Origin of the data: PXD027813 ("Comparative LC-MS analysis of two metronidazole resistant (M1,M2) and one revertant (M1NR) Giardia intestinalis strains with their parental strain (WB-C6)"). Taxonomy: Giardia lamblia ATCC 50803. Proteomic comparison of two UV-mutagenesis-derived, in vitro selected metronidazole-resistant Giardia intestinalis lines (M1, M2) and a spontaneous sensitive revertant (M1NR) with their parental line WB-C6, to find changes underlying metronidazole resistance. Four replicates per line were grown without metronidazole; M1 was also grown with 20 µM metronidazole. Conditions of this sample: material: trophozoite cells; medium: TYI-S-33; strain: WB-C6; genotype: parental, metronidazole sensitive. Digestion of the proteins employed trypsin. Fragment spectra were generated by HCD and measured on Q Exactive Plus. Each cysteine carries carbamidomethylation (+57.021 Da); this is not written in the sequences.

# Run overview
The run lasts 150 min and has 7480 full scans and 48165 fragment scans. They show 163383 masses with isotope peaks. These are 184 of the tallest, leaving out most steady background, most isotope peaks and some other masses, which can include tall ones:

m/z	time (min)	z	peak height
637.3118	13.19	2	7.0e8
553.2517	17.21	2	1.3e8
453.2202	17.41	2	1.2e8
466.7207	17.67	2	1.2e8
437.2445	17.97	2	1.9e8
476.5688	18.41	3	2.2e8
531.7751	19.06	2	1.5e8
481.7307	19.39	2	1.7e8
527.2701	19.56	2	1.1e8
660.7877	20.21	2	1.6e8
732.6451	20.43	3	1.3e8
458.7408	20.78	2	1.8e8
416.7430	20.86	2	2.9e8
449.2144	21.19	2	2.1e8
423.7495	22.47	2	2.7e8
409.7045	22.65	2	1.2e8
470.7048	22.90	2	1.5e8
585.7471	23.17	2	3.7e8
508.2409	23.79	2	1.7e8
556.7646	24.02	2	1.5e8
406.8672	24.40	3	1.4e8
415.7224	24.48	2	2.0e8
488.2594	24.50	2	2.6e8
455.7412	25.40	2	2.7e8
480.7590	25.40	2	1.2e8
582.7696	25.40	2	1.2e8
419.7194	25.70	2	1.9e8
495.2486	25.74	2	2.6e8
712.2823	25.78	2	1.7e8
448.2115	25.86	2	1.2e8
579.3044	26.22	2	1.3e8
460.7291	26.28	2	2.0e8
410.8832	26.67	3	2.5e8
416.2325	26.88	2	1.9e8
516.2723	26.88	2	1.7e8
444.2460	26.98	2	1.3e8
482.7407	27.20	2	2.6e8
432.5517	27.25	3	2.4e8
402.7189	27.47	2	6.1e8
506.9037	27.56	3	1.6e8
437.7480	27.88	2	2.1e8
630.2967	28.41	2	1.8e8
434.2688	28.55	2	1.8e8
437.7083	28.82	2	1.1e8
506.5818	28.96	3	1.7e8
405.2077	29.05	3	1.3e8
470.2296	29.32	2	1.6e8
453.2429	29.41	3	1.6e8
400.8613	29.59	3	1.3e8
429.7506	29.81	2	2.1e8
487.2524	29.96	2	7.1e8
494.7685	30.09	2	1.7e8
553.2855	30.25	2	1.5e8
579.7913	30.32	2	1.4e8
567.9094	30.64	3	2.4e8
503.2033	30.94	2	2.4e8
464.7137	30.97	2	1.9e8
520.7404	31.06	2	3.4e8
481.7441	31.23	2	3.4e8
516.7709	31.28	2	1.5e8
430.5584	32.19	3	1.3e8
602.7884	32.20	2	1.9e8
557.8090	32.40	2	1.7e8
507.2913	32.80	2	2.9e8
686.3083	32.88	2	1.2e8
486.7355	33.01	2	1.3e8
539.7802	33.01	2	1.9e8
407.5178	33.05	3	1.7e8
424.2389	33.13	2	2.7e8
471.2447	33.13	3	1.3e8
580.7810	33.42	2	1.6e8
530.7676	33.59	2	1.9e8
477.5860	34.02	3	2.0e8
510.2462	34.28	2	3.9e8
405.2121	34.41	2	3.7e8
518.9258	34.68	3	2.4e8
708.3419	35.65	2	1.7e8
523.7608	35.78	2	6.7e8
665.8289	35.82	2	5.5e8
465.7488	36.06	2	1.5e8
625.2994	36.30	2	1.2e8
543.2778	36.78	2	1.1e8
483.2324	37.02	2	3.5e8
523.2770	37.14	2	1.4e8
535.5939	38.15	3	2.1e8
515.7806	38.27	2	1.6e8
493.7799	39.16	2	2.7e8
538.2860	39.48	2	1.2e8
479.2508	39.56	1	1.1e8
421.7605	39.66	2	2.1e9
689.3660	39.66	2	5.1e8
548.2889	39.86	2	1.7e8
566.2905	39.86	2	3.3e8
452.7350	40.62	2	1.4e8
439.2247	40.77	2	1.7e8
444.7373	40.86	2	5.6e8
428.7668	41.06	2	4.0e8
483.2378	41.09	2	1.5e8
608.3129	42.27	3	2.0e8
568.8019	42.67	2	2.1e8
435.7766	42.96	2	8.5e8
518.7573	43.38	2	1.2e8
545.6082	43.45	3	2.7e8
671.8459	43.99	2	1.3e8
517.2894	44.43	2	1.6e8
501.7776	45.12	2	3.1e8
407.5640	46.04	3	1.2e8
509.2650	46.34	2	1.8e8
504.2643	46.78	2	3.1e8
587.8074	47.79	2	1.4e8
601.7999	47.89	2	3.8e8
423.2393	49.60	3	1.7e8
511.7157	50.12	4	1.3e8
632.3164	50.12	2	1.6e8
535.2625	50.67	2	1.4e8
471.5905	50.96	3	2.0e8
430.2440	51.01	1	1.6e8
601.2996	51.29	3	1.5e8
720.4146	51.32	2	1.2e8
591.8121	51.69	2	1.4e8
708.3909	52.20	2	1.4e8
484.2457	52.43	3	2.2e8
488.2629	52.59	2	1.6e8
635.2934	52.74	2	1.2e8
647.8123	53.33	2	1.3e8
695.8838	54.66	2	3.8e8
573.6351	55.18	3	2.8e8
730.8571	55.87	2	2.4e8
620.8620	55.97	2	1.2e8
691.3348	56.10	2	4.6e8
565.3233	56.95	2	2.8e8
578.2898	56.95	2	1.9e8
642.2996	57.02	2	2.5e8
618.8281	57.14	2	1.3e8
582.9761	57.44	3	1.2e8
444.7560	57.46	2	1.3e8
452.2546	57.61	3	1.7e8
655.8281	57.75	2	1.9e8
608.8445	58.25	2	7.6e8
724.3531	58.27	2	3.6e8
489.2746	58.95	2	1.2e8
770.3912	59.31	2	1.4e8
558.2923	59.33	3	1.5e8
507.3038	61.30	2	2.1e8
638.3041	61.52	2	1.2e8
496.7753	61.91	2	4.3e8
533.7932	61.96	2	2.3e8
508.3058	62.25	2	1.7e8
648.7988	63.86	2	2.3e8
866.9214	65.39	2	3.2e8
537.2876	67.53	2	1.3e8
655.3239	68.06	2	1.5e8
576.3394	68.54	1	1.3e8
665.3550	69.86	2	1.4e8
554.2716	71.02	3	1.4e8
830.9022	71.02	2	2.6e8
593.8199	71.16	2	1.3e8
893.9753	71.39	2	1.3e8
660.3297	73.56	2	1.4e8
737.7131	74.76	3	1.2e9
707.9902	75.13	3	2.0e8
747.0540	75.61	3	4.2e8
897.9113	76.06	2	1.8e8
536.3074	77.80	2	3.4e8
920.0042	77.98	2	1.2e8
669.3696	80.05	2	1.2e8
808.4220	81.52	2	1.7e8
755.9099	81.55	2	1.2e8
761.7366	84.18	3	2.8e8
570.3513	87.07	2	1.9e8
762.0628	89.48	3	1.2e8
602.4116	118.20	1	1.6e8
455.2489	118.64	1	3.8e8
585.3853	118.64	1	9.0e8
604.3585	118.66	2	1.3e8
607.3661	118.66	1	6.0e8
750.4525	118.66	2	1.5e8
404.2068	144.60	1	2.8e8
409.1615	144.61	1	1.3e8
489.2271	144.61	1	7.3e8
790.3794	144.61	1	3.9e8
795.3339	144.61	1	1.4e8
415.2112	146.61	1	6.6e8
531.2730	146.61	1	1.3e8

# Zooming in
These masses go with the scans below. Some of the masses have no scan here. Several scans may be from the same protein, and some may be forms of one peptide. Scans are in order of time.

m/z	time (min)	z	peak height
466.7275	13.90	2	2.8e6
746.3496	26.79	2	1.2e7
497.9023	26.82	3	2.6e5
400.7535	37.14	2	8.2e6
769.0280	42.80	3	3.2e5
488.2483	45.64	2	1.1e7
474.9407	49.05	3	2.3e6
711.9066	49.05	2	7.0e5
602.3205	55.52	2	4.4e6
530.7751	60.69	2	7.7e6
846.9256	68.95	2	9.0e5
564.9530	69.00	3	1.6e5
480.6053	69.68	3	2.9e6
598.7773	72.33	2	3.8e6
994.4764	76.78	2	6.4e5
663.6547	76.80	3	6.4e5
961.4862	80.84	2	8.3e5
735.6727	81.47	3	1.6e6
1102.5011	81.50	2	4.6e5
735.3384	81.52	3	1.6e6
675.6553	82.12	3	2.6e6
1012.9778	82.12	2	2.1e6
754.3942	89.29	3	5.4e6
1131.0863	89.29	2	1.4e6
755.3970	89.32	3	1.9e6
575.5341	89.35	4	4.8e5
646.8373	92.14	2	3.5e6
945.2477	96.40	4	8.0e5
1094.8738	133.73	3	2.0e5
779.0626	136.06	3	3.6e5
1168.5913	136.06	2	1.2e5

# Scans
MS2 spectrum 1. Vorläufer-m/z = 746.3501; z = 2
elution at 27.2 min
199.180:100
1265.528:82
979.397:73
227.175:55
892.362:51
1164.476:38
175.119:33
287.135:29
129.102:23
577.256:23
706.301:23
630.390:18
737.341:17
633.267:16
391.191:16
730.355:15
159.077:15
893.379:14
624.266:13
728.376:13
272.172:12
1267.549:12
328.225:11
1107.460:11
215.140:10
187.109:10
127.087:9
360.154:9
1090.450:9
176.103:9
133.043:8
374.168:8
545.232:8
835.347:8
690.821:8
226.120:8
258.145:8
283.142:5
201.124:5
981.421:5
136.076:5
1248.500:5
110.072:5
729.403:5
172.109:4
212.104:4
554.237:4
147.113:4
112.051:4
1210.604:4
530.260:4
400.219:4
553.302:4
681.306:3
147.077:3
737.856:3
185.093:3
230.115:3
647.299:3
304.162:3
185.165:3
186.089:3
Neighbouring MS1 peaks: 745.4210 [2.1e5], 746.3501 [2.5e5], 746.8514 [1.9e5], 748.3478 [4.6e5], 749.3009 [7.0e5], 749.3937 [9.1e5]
Suggested sequence: LITGQSGEEGESER [near certain]
Protein: AP complex subunit beta (GL50803_0021423, A8B9U8)
Assigned peaks:
  159.08 int. TG
  175.12 y1
  186.09 int. GQ
  199.18 a2
  215.14 int. IT
  227.18 b2
  287.14 y2-NH3
  304.16 y2
  328.23 b3
  374.17 y3-NH3
  391.19 y3
  400.22 int. ITGQ
  545.23 y10-H2O++
  554.24 y10++
  577.26 y5
  624.27 y12-H2O++
  633.27 y12++
  706.30 y6
  737.34 p-H2O++
  835.35 y7
  892.36 y8
  979.40 y9
  1107.46 y10
  1164.48 y11
  1248.50 y12-NH3
  1265.53 y12

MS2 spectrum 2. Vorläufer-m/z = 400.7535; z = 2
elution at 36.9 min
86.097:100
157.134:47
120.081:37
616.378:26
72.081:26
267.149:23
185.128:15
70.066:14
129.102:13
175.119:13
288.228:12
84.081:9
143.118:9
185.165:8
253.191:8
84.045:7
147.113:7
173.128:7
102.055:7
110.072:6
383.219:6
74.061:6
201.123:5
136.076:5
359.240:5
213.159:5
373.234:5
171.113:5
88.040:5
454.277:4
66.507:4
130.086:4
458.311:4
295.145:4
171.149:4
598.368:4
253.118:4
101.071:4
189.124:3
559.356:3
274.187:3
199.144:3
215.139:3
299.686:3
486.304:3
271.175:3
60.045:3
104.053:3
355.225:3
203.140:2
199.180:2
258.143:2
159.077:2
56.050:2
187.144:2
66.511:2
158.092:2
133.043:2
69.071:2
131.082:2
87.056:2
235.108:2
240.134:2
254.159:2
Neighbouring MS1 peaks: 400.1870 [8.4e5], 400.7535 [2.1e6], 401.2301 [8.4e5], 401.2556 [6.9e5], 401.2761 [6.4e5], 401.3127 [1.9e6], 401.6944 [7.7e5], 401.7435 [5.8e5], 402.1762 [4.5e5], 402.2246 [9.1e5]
Suggested sequence: ALGTVAIR [near certain]
Protein: AP complex subunit beta (GL50803_0021423, A8B9U8)
Assigned peaks:
  72.08 V immonium
  74.06 T immonium
  86.10 L/I immonium
  131.08 int. GT-CO
  143.12 int. LG-CO
  157.13 a2
  158.09 y1-NH3
  159.08 int. GT
  171.11 int. LG
  173.13 int. TV-CO
  175.12 y1
  185.13 b2
  201.12 int. TV
  240.13 int. GTV-H2O
  258.14 int. GTV
  271.18 y2-NH3
  299.69 y6-H2O++
  359.24 y3
  458.31 y4
  559.36 y5
  598.37 y6-H2O
  616.38 y6

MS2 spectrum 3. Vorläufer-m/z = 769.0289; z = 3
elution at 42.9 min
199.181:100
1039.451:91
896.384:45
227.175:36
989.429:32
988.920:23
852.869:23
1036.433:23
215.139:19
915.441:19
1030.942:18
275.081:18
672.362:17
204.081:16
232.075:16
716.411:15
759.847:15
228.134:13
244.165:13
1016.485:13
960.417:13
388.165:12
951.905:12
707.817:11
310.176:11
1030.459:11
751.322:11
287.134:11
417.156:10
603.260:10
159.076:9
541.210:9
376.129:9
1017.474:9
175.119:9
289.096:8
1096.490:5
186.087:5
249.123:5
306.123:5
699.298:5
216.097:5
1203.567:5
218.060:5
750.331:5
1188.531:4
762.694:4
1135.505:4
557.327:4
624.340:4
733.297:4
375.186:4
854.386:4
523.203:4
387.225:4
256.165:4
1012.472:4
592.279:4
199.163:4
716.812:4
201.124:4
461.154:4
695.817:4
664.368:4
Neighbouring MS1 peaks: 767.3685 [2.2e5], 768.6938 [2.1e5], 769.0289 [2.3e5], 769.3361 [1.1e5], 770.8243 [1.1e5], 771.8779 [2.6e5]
Suggested sequence: LITGQSGEEGESERETQYYK selected as M+1 [near certain]
Protein: AP complex subunit beta (GL50803_0021423, A8B9U8)
Assigned peaks:
  159.08 int. TG
  186.09 int. GQ
  199.18 a2
  215.14 int. IT
  216.10 int. QS
  227.18 b2
  287.13 int. TGQ
  310.18 y2
  751.32 y12-NH3++
  762.69 p-H2O+++
  852.87 y14++
  896.38 y15++
  915.44 b9
  951.91 y16-NH3++
  960.42 y16++
  988.92 y17++
  989.43 b18-NH3++
  1030.94 y18-NH3++
  1039.45 y18++
  1188.53 b12
  1203.57 y9

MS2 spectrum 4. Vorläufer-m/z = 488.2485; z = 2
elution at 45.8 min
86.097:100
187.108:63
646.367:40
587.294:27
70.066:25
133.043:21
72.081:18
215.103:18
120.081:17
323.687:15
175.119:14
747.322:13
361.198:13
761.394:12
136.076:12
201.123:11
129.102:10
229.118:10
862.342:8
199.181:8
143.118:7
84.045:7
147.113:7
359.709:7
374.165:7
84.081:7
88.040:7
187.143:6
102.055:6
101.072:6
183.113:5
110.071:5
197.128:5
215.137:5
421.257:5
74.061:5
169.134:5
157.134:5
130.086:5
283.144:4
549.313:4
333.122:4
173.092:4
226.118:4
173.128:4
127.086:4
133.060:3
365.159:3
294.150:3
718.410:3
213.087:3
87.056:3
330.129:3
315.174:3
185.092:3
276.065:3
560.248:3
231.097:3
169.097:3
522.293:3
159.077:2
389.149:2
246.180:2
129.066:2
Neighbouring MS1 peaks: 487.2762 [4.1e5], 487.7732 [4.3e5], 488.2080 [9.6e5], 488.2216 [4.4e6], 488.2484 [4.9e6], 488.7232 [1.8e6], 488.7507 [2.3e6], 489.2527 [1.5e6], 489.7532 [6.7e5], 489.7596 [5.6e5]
Suggested sequence: DVDPQFVR [near certain]
Protein: AP complex subunit beta (GL50803_0021423, A8B9U8)
Assigned peaks:
  70.07 P immonium
  72.08 V immonium
  84.05 Q-NH3 immonium
  88.04 a1
  101.07 Q immonium
  120.08 F immonium
  175.12 y1
  187.11 a2
  215.10 b2
  315.17 y5-NH3++
  323.69 y5++
  330.13 b3
  421.26 y3
  549.31 y4
  646.37 y5
  761.39 y6

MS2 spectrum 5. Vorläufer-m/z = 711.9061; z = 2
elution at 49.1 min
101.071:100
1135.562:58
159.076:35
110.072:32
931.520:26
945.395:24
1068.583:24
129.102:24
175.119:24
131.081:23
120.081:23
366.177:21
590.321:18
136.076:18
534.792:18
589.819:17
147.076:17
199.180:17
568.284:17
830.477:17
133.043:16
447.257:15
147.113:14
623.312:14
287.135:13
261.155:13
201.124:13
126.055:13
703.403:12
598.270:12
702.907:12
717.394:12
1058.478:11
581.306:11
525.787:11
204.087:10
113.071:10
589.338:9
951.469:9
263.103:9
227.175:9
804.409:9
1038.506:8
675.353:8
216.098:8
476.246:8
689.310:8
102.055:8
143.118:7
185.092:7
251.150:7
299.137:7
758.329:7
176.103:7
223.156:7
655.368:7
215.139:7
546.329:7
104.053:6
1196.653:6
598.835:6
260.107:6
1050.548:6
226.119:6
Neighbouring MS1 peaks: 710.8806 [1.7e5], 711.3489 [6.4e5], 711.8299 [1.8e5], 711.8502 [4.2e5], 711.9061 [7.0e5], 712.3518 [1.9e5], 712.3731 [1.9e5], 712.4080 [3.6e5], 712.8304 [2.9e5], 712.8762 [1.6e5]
Suggested sequence: LLQHTLQLATER [near certain]
Protein: AP complex subunit beta (GL50803_0021423, A8B9U8)
Assigned peaks:
  101.07 Q immonium
  102.06 E immonium
  110.07 H immonium
  175.12 y1
  199.18 a2
  227.18 b2
  287.14 y2-NH3
  476.25 y4
  525.79 y9-H2O++
  534.79 y9++
  589.34 y5
  589.82 y10-H2O++
  590.32 y10-NH3++
  655.37 y11++
  702.91 p-H2O++
  703.40 p-NH3++
  717.39 y6
  830.48 y7
  931.52 y8
  1068.58 y9
  1196.65 y10
Likely co-fragmented peptide: SAQPSFEEVSVNK (2+), giving y1 147.11, b2 159.08, y2 261.16, y4 447.26, y5 546.33, y7 804.41, y10 1135.56

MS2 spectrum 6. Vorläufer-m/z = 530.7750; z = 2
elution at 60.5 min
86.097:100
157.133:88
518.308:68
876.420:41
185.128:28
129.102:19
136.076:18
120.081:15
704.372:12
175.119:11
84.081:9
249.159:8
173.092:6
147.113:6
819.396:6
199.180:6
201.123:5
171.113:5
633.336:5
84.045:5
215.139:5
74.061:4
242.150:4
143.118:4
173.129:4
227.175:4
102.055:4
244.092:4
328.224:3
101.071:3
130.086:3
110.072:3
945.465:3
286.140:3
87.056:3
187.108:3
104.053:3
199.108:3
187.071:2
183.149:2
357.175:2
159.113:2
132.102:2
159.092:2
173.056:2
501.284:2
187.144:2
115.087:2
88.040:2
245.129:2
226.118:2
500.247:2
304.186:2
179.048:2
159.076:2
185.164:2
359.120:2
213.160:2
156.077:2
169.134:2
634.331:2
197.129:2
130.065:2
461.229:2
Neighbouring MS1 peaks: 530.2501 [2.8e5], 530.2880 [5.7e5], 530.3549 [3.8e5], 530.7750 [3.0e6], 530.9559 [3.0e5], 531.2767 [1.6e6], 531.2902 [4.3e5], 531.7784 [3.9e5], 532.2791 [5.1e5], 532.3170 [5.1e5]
Suggested sequence: ALGDADPFVR [near certain]
Protein: AP complex subunit beta (GL50803_0021423, A8B9U8)
Assigned peaks:
  86.10 L/I immonium
  88.04 D immonium
  120.08 F immonium
  143.12 int. LG-CO
  157.13 a2
  159.08 int. DA-CO
  171.11 int. LG
  173.06 int. GD
  175.12 y1
  185.13 b2
  187.07 int. DA
  242.15 b3
  244.09 int. GDA
  245.13 int. PF
  286.14 int. LGD
  357.18 b4
  359.12 int. GDAD
  501.28 y4-NH3
  518.31 y4
  633.34 y5
  704.37 y6
  819.40 y7
  876.42 y8

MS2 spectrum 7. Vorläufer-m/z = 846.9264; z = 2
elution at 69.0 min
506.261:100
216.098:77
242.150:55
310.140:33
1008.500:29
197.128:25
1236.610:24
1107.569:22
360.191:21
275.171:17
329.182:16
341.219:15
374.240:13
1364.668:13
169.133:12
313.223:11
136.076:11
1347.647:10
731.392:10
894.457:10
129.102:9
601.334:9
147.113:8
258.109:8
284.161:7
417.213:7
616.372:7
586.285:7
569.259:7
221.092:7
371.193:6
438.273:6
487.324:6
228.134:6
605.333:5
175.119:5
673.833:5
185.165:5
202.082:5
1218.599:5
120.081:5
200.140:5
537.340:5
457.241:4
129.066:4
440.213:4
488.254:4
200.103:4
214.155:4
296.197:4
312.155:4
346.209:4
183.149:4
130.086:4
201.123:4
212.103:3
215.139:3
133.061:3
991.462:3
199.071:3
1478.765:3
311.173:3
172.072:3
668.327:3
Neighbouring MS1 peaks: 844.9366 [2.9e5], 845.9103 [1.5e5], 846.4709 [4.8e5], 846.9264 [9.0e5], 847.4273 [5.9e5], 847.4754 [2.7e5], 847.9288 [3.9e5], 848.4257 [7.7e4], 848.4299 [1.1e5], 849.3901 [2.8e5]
Suggested sequence: TNIQEVNYDEIVGAK [near certain]
Protein: AP complex subunit beta (GL50803_0021423, A8B9U8)
Assigned peaks:
  129.07 int. GA
  129.10 y1-H2O
  130.09 y1-NH3
  136.08 Y immonium
  147.11 y1
  199.07 b2-NH3
  200.14 y2-H2O
  201.12 y2-NH3
  214.16 int. IQ-CO
  216.10 b2
  228.13 int. NI
  242.15 int. IQ
  258.11 int. QE
  275.17 y3
  311.17 b3-H2O
  312.16 b3-NH3
  329.18 b3
  341.22 int. IVGA
  371.19 int. IQE
  374.24 y4
  440.21 b4-NH3
  457.24 b4
  487.32 y5
  569.26 b5-NH3
  586.29 b5
  616.37 y6
  668.33 b6-NH3
  673.83 y12-H2O++
  731.39 y7
  894.46 y8
  1008.50 y9
  1107.57 y10
  1218.60 y11-H2O
  1236.61 y11
  1347.65 y12-NH3
  1364.67 y12

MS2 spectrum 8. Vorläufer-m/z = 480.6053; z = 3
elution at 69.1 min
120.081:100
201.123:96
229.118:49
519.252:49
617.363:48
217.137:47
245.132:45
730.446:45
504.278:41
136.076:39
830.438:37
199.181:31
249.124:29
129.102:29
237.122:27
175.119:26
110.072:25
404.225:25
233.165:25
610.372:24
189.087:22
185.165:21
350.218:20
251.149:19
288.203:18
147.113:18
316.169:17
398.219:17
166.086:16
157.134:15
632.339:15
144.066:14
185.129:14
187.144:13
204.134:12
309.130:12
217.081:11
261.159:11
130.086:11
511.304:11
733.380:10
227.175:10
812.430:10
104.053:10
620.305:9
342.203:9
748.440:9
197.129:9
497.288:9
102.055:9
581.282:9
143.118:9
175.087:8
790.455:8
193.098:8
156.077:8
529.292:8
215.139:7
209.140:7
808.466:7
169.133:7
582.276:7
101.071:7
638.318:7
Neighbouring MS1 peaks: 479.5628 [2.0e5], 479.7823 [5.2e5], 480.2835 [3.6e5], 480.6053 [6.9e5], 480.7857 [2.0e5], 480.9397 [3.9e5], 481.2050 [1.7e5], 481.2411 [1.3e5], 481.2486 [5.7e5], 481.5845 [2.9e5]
Suggested sequence: LFLHVPTIDTQR [near certain]
Protein: AP complex subunit beta (GL50803_0021423, A8B9U8)
Assigned peaks:
  101.07 Q immonium
  110.07 H immonium
  120.08 F immonium
  175.12 y1
  233.17 a2
  261.16 b2
  350.22 int. LHV
  398.22 int. FLH
  404.23 y3
  497.29 int. FLHV
  511.30 b4
  519.25 y4
  610.37 b5
  632.34 y5
  733.38 y6
  790.46 b7-H2O
  808.47 b7
  812.43 y7-H2O
  830.44 y7
Likely co-fragmented peptide: DIIISELR (2+), giving b2 229.12, y2 288.20, b3 342.20, y4 504.28, y5 617.36, y6 730.45

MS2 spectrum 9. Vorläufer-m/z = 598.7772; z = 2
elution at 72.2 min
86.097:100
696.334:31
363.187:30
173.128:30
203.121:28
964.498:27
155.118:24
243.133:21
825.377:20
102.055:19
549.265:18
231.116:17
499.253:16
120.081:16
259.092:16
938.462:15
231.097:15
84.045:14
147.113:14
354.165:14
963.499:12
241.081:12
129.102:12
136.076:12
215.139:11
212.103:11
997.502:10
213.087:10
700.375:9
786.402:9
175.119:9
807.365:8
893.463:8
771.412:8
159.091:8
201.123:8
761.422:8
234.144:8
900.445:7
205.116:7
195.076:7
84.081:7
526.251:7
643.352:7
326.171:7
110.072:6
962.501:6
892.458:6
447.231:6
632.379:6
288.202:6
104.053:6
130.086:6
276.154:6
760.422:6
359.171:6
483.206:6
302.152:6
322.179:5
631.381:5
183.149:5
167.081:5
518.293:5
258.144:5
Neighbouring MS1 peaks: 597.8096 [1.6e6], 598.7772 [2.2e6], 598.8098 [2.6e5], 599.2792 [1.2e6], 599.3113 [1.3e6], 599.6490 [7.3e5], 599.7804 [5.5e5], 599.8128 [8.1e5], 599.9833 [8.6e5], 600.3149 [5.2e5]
Suggested sequence: EELEFWSEK [near certain]
Protein: AP complex subunit beta (GL50803_0021423, A8B9U8)
Assigned peaks:
  84.05 E-H2O immonium
  84.08 K-NH3 immonium
  86.10 L/I immonium
  102.06 a1
  120.08 F immonium
  129.10 y1-H2O
  130.09 y1-NH3
  147.11 y1
  159.09 W immonium
  215.14 int. EL-CO
  231.10 a2
  241.08 b2-H2O
  243.13 int. EL
  258.14 y2-H2O
  259.09 b2
  276.15 y2
  354.17 b3-H2O
  363.19 y3
  483.21 b4-H2O
  549.27 y4
  696.33 y5
  807.37 y6-H2O
  825.38 y6
  938.46 y7
Likely co-fragmented peptide: ETPIVGCLGVAGPVTNGR (3+), giving y1 175.12, y4 447.23, y6 643.35, y7 700.38, y8 771.41

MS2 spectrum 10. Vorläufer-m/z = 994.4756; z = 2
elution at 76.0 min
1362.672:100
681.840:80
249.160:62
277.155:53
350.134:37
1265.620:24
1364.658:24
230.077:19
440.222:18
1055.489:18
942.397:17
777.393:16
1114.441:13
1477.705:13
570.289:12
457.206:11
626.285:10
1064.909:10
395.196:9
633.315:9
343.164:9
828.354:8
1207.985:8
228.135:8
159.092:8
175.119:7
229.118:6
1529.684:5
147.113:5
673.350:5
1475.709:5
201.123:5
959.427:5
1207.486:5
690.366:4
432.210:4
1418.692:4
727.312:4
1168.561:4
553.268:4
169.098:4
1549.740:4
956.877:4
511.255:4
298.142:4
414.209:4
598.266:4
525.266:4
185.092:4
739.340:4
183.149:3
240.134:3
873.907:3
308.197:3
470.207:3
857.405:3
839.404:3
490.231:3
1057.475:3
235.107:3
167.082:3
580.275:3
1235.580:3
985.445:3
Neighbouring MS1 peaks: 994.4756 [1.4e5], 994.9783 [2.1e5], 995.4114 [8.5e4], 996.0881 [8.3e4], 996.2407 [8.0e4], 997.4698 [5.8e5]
Suggested sequence: YIYADPPILNTEQCYK [near certain]
Protein: AP complex subunit beta (GL50803_0021423, A8B9U8)
Assigned peaks:
  147.11 y1
  228.14 int. LN
  235.11 int. YA
  249.16 a2
  277.16 b2
  308.20 int. PPI
  350.13 int. YAD
  440.22 b3
  470.21 y3
  511.26 b4
  598.27 y4
  626.29 b5
  633.32 y10++
  681.84 y11++
  727.31 y5
  828.35 y6
  942.40 y7
  1055.49 y8
  1168.56 y9
  1265.62 y10
  1362.67 y11
  1477.71 y12

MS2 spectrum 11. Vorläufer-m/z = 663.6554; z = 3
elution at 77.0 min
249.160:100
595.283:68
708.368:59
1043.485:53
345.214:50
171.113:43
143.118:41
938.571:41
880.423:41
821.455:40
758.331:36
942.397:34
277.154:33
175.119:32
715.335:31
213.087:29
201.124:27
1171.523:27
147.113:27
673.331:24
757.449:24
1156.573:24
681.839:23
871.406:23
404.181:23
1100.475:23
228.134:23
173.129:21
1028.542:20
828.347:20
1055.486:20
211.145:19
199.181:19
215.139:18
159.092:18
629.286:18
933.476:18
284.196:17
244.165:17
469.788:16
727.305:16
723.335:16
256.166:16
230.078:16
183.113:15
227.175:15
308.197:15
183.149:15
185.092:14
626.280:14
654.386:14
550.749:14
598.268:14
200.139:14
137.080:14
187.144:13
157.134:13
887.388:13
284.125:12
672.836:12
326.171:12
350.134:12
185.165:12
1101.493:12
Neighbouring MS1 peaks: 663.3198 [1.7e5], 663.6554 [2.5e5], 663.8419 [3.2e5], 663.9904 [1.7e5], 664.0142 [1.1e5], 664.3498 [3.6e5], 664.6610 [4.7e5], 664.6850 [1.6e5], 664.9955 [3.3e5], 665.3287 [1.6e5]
Suggested sequence: YIYADPPILNTEQCYK selected as M+1 [near certain]
Protein: AP complex subunit beta (GL50803_0021423, A8B9U8)
Assigned peaks:
  147.11 y1
  249.16 a2
  277.15 b2
  284.13 int. ADP
  308.20 int. PPI
  350.13 int. YAD
  598.27 y4
  626.28 b5
  672.84 y11-H2O++
  673.33 y11-NH3++
  681.84 y11++
  723.34 b6
  727.31 y5
  828.35 y6
  933.48 b8
  942.40 y7
  1028.54 b9-H2O
  1055.49 y8

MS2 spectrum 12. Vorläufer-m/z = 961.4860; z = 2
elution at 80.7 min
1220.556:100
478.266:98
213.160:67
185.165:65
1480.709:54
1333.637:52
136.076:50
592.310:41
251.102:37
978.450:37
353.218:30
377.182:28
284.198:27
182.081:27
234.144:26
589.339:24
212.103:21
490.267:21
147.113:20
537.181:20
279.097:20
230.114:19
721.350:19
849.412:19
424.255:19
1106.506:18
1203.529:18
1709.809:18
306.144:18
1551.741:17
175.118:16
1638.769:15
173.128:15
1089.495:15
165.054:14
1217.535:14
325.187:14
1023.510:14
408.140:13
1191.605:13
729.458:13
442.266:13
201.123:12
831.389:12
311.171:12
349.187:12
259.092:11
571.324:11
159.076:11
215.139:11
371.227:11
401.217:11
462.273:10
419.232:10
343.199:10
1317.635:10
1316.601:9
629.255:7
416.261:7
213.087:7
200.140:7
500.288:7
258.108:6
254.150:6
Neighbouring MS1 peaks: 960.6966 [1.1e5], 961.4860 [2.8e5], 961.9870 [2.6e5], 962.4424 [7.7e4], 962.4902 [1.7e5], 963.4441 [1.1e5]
Suggested sequence: LVASAFINQEQENPFSK [near certain]
Protein: AP complex subunit beta (GL50803_0021423, A8B9U8)
Assigned peaks:
  147.11 y1
  159.08 int. AS
  185.17 a2
  212.10 int. NP
  213.16 b2
  230.11 int. ASA
  234.14 y2
  258.11 int. QE
  284.20 b3
  306.14 int. SAF
  353.22 b4-H2O
  371.23 b4
  377.18 int. ASAF
  419.23 int. SAFI
  424.26 b5-H2O
  442.27 b5
  478.27 y4
  571.32 b6-H2O
  589.34 b6
  592.31 y5
  721.35 y6
  831.39 y7-H2O
  849.41 y7
  978.45 y8
  1089.50 y9-NH3
  1106.51 y9
  1203.53 y10-NH3
  1220.56 y10
  1316.60 y11-NH3
  1333.64 y11
  1480.71 y12
  1551.74 y13
  1638.77 y14
  1709.81 y15

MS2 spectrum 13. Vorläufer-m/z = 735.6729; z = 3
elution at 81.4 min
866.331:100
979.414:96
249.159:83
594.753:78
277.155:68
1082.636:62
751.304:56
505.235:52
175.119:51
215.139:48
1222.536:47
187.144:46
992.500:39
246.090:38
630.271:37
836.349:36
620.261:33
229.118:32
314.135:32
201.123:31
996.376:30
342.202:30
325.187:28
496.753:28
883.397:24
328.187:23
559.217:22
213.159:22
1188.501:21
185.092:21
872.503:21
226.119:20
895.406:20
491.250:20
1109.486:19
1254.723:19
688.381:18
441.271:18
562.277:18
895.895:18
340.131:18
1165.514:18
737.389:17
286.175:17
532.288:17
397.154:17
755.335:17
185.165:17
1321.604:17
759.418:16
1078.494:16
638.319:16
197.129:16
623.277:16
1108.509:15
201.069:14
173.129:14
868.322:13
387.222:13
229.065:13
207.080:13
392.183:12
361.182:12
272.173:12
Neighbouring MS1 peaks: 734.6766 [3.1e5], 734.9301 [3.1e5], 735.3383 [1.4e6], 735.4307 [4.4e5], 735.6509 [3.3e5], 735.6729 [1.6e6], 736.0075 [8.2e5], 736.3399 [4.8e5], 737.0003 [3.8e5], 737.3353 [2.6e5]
Suggested sequence: MNPDTPVQVGSVLDMDSQDR selected as M+1 [near certain]
Protein: AP complex subunit beta (GL50803_0021423, A8B9U8)
Assigned peaks:
  175.12 y1
  229.07 b2-NH3
  246.09 b2
  314.14 int. PDT
  325.19 int. PVQ
  328.19 int. VLD
  505.24 y4
  559.22 b5
  620.26 y5
  751.30 y6
  755.34 b7
  866.33 y7
  883.40 b8
  979.41 y8
  1108.51 b11-H2O
  1109.49 b11-NH3
  1165.51 y10
  1222.54 y11
  1321.60 y12

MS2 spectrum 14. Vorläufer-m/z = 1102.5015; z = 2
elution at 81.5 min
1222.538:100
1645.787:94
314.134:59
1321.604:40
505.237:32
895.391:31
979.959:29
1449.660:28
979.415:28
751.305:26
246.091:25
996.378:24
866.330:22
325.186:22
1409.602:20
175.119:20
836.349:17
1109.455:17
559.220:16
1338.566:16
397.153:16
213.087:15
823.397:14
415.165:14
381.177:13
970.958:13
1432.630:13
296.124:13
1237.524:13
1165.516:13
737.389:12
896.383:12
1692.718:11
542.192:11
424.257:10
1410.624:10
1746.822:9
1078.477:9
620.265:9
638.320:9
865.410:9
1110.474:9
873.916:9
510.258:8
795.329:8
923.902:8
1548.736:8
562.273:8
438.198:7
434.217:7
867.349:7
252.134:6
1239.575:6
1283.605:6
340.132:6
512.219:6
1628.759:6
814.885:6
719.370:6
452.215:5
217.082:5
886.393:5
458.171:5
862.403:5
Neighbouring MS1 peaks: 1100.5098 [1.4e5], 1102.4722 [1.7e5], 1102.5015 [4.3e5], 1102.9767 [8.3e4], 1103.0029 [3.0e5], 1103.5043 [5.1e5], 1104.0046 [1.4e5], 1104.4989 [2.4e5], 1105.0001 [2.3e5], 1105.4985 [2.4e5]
Suggested sequence: MNPDTPVQVGSVLDMDSQDR [near certain]
Protein: AP complex subunit beta (GL50803_0021423, A8B9U8)
Assigned peaks:
  175.12 y1
  213.09 int. PD
  217.08 int. DT
  246.09 b2
  296.12 int. PDT-H2O
  314.13 int. PDT
  325.19 int. PVQ
  424.26 int. PVQV
  458.17 b4
  505.24 y4
  510.26 int. PDTPV
  542.19 b5-NH3
  559.22 b5
  620.27 y5
  638.32 int. PDTPVQ
  751.31 y6
  814.89 y15-NH3++
  823.40 y15++
  865.41 y16-NH3++
  866.33 y7
  873.92 y16++
  970.96 y18-H2O++
  979.42 y8
  979.96 y18++
  1078.48 y9
  1165.52 y10
  1222.54 y11
  1321.60 y12
  1432.63 y13-NH3
  1449.66 y13
  1548.74 y14
  1628.76 y15-NH3
  1645.79 y15
  1746.82 y16

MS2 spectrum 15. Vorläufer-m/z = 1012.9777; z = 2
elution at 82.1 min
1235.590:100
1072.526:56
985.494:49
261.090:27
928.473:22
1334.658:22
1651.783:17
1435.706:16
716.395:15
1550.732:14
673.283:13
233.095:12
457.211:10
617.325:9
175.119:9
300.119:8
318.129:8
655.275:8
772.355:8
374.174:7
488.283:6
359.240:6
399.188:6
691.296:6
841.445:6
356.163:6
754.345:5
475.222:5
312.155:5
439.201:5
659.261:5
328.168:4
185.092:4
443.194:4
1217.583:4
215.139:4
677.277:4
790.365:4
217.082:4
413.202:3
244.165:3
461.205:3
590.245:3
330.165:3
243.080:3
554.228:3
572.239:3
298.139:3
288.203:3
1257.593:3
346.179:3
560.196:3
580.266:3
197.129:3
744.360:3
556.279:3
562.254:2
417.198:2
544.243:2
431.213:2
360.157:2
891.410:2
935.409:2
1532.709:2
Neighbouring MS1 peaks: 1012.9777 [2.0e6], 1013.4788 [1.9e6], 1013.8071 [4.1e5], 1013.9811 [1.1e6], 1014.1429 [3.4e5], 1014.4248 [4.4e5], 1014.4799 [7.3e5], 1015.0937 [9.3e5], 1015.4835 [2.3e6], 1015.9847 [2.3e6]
Suggested sequence: EMITDTVYSGPDVEEAIR [near certain]
Protein: AP complex subunit beta (GL50803_0021423, A8B9U8)
Assigned peaks:
  175.12 y1
  197.13 int. IT-H2O
  215.14 int. IT
  217.08 int. TD
  233.10 a2
  243.08 b2-H2O
  261.09 b2
  288.20 y2
  300.12 int. TDT-H2O
  312.16 int. PDV
  318.13 int. TDT
  330.17 int. ITD
  346.18 a3
  356.16 b3-H2O
  359.24 y3
  374.17 b3
  417.20 int. TDTV
  431.21 int. ITDT
  457.21 b4-H2O
  461.21 int. MITD
  475.22 b4
  488.28 y4
  562.25 a5
  572.24 b5-H2O
  590.25 b5
  617.33 y5
  673.28 b6-H2O
  691.30 b6
  716.40 y6
  772.36 b7-H2O
  790.37 b7
  928.47 y8
  935.41 b8-H2O
  985.49 y9
  1072.53 y10
  1217.58 y11-H2O
  1235.59 y11
  1334.66 y12
  1435.71 y13
  1532.71 y14-H2O
  1550.73 y14
  1651.78 y15

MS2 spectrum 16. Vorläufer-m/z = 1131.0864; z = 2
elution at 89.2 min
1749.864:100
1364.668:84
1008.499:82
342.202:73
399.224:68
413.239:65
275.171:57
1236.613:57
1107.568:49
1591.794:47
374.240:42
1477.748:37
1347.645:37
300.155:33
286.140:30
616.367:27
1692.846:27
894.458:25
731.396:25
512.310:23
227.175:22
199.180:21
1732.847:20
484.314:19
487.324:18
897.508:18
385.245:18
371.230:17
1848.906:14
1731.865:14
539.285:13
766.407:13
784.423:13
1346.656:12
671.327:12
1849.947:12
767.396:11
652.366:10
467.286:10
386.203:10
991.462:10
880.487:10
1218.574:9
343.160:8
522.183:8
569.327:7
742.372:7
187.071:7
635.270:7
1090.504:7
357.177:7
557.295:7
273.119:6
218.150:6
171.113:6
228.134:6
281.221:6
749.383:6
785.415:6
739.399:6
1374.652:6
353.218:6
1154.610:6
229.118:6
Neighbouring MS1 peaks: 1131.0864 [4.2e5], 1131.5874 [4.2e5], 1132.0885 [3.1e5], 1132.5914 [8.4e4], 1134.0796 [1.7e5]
Relative to scan 7, the neutral mass is about 568.32 Da heavier. Recurring here: scan 7's y5, y6, y7, y8, y9, y10, y11 and y12. Moved by the same mass: scan 7's b2 to 784.42 (b8 here), b3 to 897.51 (b9 here), b5 to 1154.61 (b11 here).
Suggested sequence: ILDAVGTNIQEVNYDEIVGAK [near certain]
Protein: AP complex subunit beta (GL50803_0021423, A8B9U8)
Assigned peaks:
  171.11 int. AV
  187.07 int. DA
  199.18 a2
  218.15 y2
  227.18 b2
  228.13 int. NI
  229.12 int. LD
  273.12 int. GTN
  275.17 y3
  286.14 int. DAV
  300.16 int. LDA
  342.20 b3
  343.16 int. EVN
  357.18 int. QEV
  374.24 y4
  385.25 a4
  386.20 int. GTNI
  399.22 int. LDAV
  413.24 b4
  484.31 a5
  487.32 y5
  512.31 b5
  522.18 int. NYDE
  569.33 b6
  616.37 y6
  652.37 b7-H2O
  731.40 y7
  766.41 b8-H2O
  767.40 b8-NH3
  784.42 b8
  894.46 y8
  897.51 b9
  1008.50 y9
  1107.57 y10
  1154.61 b11
  1236.61 y11
  1346.66 y12-H2O
  1347.65 y12-NH3
  1364.67 y12
  1477.75 y13
  1591.79 y14
  1692.85 y15
  1731.87 y16-H2O
  1732.85 y16-NH3
  1749.86 y16

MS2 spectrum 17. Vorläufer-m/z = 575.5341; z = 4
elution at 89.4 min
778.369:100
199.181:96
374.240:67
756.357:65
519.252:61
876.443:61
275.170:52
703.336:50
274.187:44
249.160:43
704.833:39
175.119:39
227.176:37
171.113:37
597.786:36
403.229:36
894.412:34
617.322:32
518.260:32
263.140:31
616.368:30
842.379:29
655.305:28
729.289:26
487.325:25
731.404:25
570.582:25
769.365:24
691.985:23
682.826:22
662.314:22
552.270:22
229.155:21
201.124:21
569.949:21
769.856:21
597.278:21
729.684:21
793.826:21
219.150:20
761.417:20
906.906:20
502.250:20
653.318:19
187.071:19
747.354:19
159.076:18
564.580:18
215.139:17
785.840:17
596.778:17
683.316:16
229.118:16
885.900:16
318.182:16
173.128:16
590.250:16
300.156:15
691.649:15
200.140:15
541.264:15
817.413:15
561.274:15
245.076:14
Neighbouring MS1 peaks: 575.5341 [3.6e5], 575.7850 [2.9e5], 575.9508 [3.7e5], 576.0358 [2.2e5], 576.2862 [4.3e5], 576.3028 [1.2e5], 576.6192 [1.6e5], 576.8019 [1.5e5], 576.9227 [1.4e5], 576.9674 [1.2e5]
Suggested sequence: ILDAVGTNIQEVNYDEIVGAK, carrying a calcium ion in place of two protons (+37.947 Da) at an undetermined site [toss-up]
Protein: AP complex subunit beta (GL50803_0021423, A8B9U8), if the peptide is right
Assigned peaks:
  199.18 a2
  200.14 y2-H2O
  201.12 y2-NH3
  227.18 b2
  275.17 y3
  300.16 int. LDA
  374.24 y4
  487.33 y5
  616.37 y6
  876.44 y8-H2O
  885.90 y16-NH3++
  894.41 y16++

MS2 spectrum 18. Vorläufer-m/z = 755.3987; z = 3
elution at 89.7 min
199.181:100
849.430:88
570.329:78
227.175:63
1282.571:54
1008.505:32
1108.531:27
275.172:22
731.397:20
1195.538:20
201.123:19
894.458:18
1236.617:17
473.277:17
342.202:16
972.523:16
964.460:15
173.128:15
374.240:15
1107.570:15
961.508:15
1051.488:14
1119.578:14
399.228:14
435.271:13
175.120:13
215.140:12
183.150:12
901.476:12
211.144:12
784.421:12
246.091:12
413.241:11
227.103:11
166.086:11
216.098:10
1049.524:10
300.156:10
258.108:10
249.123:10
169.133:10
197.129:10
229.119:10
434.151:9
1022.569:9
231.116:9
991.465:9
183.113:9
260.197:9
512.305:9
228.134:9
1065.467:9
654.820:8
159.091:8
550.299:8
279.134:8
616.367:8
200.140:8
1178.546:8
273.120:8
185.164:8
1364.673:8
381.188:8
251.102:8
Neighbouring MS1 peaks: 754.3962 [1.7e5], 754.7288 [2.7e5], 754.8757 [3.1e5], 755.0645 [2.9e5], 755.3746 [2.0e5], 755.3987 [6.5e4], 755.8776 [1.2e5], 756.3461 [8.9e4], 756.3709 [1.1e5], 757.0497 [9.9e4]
Suggested sequence: ILDAVGTNIQEVNYDEIVGAK selected as M+3 [near certain]
Protein: AP complex subunit beta (GL50803_0021423, A8B9U8)
Assigned peaks:
  199.18 a2
  200.14 y2-H2O
  201.12 y2-NH3
  227.18 b2
  228.13 int. AVG
  273.12 int. GTN
  275.17 y3
  300.16 int. LDA
  342.20 b3
  374.24 y4
  413.24 b4
  512.31 b5
  616.37 y6
  731.40 y7
  784.42 b8
  894.46 y8
  991.47 y9-NH3
  1008.51 y9
  1107.57 y10
  1236.62 y11
  1364.67 y12

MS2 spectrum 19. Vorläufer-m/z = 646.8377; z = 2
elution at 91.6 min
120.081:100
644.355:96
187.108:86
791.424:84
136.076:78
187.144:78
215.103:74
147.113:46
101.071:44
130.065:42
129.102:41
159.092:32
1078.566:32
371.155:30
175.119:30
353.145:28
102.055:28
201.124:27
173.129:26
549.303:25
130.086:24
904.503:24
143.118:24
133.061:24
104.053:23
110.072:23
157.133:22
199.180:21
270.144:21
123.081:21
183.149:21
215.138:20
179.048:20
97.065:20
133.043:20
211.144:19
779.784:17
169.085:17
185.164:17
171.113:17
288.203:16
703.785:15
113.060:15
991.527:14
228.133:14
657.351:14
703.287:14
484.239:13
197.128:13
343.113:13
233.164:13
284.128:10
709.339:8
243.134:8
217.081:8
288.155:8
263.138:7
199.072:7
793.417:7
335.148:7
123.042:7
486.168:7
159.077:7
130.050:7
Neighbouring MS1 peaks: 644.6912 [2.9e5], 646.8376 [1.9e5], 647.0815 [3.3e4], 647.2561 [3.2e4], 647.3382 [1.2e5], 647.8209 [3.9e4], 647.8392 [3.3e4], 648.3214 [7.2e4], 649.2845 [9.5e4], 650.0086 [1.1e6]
Suggested sequence: DVSSIFPLVCR [near certain]
Protein: AP complex subunit beta (GL50803_0021423, A8B9U8)
Assigned peaks:
  120.08 F immonium
  133.04 C(cam) immonium
  175.12 y1
  187.11 a2
  215.10 b2
  270.14 int. SSI-H2O
  284.13 b3-H2O
  288.16 int. SSI
  335.15 y2
  371.16 b4-H2O
  484.24 b5-H2O
  644.36 y5
  791.42 y6
  904.50 y7
  991.53 y8
  1078.57 y9

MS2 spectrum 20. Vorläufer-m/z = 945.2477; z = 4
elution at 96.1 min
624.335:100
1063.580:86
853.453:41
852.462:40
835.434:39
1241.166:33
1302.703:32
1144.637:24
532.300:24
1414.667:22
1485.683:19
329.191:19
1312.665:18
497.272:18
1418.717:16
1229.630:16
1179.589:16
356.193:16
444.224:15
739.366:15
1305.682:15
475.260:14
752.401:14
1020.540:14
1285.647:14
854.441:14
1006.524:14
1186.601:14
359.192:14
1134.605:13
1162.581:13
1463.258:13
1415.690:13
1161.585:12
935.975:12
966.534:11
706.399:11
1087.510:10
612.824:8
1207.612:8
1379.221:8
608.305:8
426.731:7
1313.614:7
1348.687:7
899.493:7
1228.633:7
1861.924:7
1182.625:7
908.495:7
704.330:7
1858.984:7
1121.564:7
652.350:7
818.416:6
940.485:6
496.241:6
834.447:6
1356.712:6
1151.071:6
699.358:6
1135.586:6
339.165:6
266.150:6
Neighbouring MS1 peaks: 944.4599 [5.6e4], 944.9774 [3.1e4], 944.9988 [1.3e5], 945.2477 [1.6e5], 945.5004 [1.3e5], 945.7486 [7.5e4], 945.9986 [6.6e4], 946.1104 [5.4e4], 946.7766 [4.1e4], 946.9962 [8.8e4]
Suggested sequence: QVQPATNLPAFGAPVTDLLSHGSATPAAPITQPPAPDK selected as M+2 [very likely]
Protein: AP complex subunit beta (GL50803_0021423, A8B9U8)
Assigned peaks:
  266.15 int. PPA
  339.17 b3-NH3
  356.19 b3
  359.19 y3
  444.22 int. PAFGA
  475.26 y9-NH3++
  497.27 int. PATNL
  532.30 y10++
  608.31 b6-NH3
  624.34 y6
  739.37 b7
  752.40 y7
  834.45 b8-H2O
  835.43 b8-NH3
  852.46 b8
  853.45 y8
  940.49 p-NH3++++
  966.53 y9
  1020.54 b10
  1063.58 y10
  1134.61 y11
  1207.61 b12-NH3
  1228.63 b25-H2O++
  1241.17 y25++
  1302.70 y13
  1312.67 b27-H2O++
  1348.69 b28-NH3++

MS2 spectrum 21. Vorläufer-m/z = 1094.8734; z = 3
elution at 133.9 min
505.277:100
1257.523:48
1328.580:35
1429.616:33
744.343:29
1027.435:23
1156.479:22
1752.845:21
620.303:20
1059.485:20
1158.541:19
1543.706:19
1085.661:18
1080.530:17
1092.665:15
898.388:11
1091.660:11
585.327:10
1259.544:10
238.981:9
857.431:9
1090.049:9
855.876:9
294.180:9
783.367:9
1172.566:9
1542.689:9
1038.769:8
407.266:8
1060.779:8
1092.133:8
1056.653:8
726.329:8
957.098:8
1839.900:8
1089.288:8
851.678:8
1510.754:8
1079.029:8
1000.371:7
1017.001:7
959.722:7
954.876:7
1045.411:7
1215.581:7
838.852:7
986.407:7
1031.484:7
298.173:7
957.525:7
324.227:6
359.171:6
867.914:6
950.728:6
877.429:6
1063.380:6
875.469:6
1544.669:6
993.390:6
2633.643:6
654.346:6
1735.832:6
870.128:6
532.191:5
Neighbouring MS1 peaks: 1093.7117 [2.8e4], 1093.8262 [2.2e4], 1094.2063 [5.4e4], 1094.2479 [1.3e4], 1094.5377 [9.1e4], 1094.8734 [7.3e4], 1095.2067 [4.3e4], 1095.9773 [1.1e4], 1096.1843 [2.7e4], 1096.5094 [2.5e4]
Suggested sequence: IEGSEEVISDLVGLSPILTATEEDYDPNFK selected as M+2 [near certain]
Protein: AP complex subunit beta (GL50803_0021423, A8B9U8)
Assigned peaks:
  294.18 y2
  298.17 int. LSP
  324.23 int. PIL
  359.17 int. PNF
  505.28 y4
  620.30 y5
  726.33 b7-H2O
  744.34 b7
  783.37 y6
  857.43 b8
  867.91 y15-H2O++
  898.39 y7
  1027.44 y8
  1031.48 a10
  1059.49 b10
  1156.48 y9
  1172.57 b11
  1257.52 y10
  1328.58 y11
  1429.62 y12
  1510.75 b15-H2O
  1542.69 y13
  1735.83 y15-NH3
  1752.85 y15

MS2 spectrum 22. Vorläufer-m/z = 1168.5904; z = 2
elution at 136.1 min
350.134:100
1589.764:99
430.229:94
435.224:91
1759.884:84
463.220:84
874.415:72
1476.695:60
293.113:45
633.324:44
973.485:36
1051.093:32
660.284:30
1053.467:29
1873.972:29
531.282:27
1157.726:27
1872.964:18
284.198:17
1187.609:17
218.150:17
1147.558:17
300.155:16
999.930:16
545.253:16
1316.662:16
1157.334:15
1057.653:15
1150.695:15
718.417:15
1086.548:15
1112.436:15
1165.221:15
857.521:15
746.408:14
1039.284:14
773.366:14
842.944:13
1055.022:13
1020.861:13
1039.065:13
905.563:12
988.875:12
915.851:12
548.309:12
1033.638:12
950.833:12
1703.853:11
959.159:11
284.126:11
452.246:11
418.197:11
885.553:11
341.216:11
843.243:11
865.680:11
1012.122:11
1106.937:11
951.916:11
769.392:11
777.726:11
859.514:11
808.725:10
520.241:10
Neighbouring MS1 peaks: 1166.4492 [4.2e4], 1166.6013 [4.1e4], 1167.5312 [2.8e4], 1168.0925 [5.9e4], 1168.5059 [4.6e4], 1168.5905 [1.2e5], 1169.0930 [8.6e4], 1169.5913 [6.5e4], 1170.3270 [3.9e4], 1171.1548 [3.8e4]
Suggested sequence: YEGIIGILCETIVTLDDPDAK selected as M+1 [near certain]
Protein: AP complex subunit beta (GL50803_0021423, A8B9U8)
Assigned peaks:
  218.15 y2
  284.13 int. PDA
  284.20 int. GII
  293.11 b2
  300.16 int. EGI
  341.22 int. GIIG
  350.13 b3
  430.23 y4
  435.22 a4
  463.22 b4
  545.25 y5
  633.32 b6
  660.28 y6
  718.42 a7
  746.41 b7
  773.37 y7
  874.42 y8
  973.49 y9
  1187.61 y11
  1316.66 y12
  1476.70 y13
  1589.76 y14
  1759.88 y16
  1872.96 y17
  1873.97 y17 13C

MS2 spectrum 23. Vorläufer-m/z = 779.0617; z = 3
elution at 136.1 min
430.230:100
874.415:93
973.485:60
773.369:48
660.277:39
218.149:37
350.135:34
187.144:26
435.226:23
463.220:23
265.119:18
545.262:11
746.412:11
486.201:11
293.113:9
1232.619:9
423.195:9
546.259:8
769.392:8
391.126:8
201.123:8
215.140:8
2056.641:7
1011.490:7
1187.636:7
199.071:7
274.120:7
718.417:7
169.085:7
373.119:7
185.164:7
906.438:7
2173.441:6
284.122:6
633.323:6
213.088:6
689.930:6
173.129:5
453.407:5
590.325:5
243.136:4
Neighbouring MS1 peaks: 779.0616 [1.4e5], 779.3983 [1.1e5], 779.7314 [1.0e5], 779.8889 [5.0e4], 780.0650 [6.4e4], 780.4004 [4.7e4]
Suggested sequence: YEGIIGILCETIVTLDDPDAK [near certain]
Protein: AP complex subunit beta (GL50803_0021423, A8B9U8)
Assigned peaks:
  187.14 int. TI-CO
  201.12 y2-NH3
  213.09 int. DP
  215.14 int. TI
  218.15 y2
  265.12 a2
  284.12 int. PDA
  293.11 b2
  350.14 b3
  373.12 int. CET-H2O
  391.13 int. CET
  430.23 y4
  435.23 a4
  463.22 b4
  545.26 y5
  633.32 b6
  660.28 y6
  718.42 a7
  746.41 b7
  773.37 y7
  874.42 y8
  973.49 y9
  1187.64 y11

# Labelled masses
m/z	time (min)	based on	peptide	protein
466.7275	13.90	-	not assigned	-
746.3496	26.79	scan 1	LITGQSGEEGESER	AP complex subunit beta (A8B9U8)
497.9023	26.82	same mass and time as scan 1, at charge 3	LITGQSGEEGESER	AP complex subunit beta (A8B9U8)
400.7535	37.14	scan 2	ALGTVAIR	AP complex subunit beta (A8B9U8)
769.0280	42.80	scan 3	LITGQSGEEGESERETQYYK selected as M+1	AP complex subunit beta (A8B9U8)
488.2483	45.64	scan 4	DVDPQFVR	AP complex subunit beta (A8B9U8)
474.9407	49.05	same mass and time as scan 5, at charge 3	LLQHTLQLATER	AP complex subunit beta (A8B9U8)
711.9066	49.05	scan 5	LLQHTLQLATER	AP complex subunit beta (A8B9U8)
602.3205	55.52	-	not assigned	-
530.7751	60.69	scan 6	ALGDADPFVR	AP complex subunit beta (A8B9U8)
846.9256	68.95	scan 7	TNIQEVNYDEIVGAK	AP complex subunit beta (A8B9U8)
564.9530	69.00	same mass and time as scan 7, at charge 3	TNIQEVNYDEIVGAK	AP complex subunit beta (A8B9U8)
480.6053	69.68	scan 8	LFLHVPTIDTQR	AP complex subunit beta (A8B9U8)
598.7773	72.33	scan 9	EELEFWSEK	AP complex subunit beta (A8B9U8)
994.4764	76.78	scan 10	YIYADPPILNTEQCYK	AP complex subunit beta (A8B9U8)
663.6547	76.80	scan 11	YIYADPPILNTEQCYK selected as M+1	AP complex subunit beta (A8B9U8)
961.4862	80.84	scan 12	LVASAFINQEQENPFSK	AP complex subunit beta (A8B9U8)
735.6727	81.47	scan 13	MNPDTPVQVGSVLDMDSQDR selected as M+1	AP complex subunit beta (A8B9U8)
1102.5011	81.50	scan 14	MNPDTPVQVGSVLDMDSQDR	AP complex subunit beta (A8B9U8)
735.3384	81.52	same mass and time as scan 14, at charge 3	MNPDTPVQVGSVLDMDSQDR	AP complex subunit beta (A8B9U8)
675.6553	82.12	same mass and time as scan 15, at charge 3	EMITDTVYSGPDVEEAIR	AP complex subunit beta (A8B9U8)
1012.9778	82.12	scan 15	EMITDTVYSGPDVEEAIR	AP complex subunit beta (A8B9U8)
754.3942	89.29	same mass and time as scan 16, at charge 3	ILDAVGTNIQEVNYDEIVGAK	AP complex subunit beta (A8B9U8)
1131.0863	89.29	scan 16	ILDAVGTNIQEVNYDEIVGAK	AP complex subunit beta (A8B9U8)
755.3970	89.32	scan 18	ILDAVGTNIQEVNYDEIVGAK selected as M+3	AP complex subunit beta (A8B9U8)
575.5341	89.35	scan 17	ILDAVGTNIQEVNYDEIVGAK + a calcium ion in place of two protons (+37.947 Da) (site open) (only a guess)	AP complex subunit beta (A8B9U8), if the peptide is right
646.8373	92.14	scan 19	DVSSIFPLVCR	AP complex subunit beta (A8B9U8)
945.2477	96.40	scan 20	QVQPATNLPAFGAPVTDLLSHGSATPAAPITQPPAPDK selected as M+2	AP complex subunit beta (A8B9U8)
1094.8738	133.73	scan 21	IEGSEEVISDLVGLSPILTATEEDYDPNFK selected as M+2	AP complex subunit beta (A8B9U8)
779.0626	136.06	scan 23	YEGIIGILCETIVTLDDPDAK	AP complex subunit beta (A8B9U8)
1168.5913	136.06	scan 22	YEGIIGILCETIVTLDDPDAK selected as M+1	AP complex subunit beta (A8B9U8)

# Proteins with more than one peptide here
- Scans 1, 2, 3, 4, 5, 6, 7, 8, 9, 10, 11, 12, 13, 14, 15, 16, 18, 19, 20, 21, 22 and 23: 18 peptides of AP complex subunit beta (GL50803_0021423, A8B9U8). These scans cover residues 14-22, 48-58, 81-100, 132-141, 281-296, 327-343, 388-395, 400-407, 422-441, 465-485, 499-528, 549-572, 636-674 and 725-762 of its 1132 residues. Scan 17 may belong here too.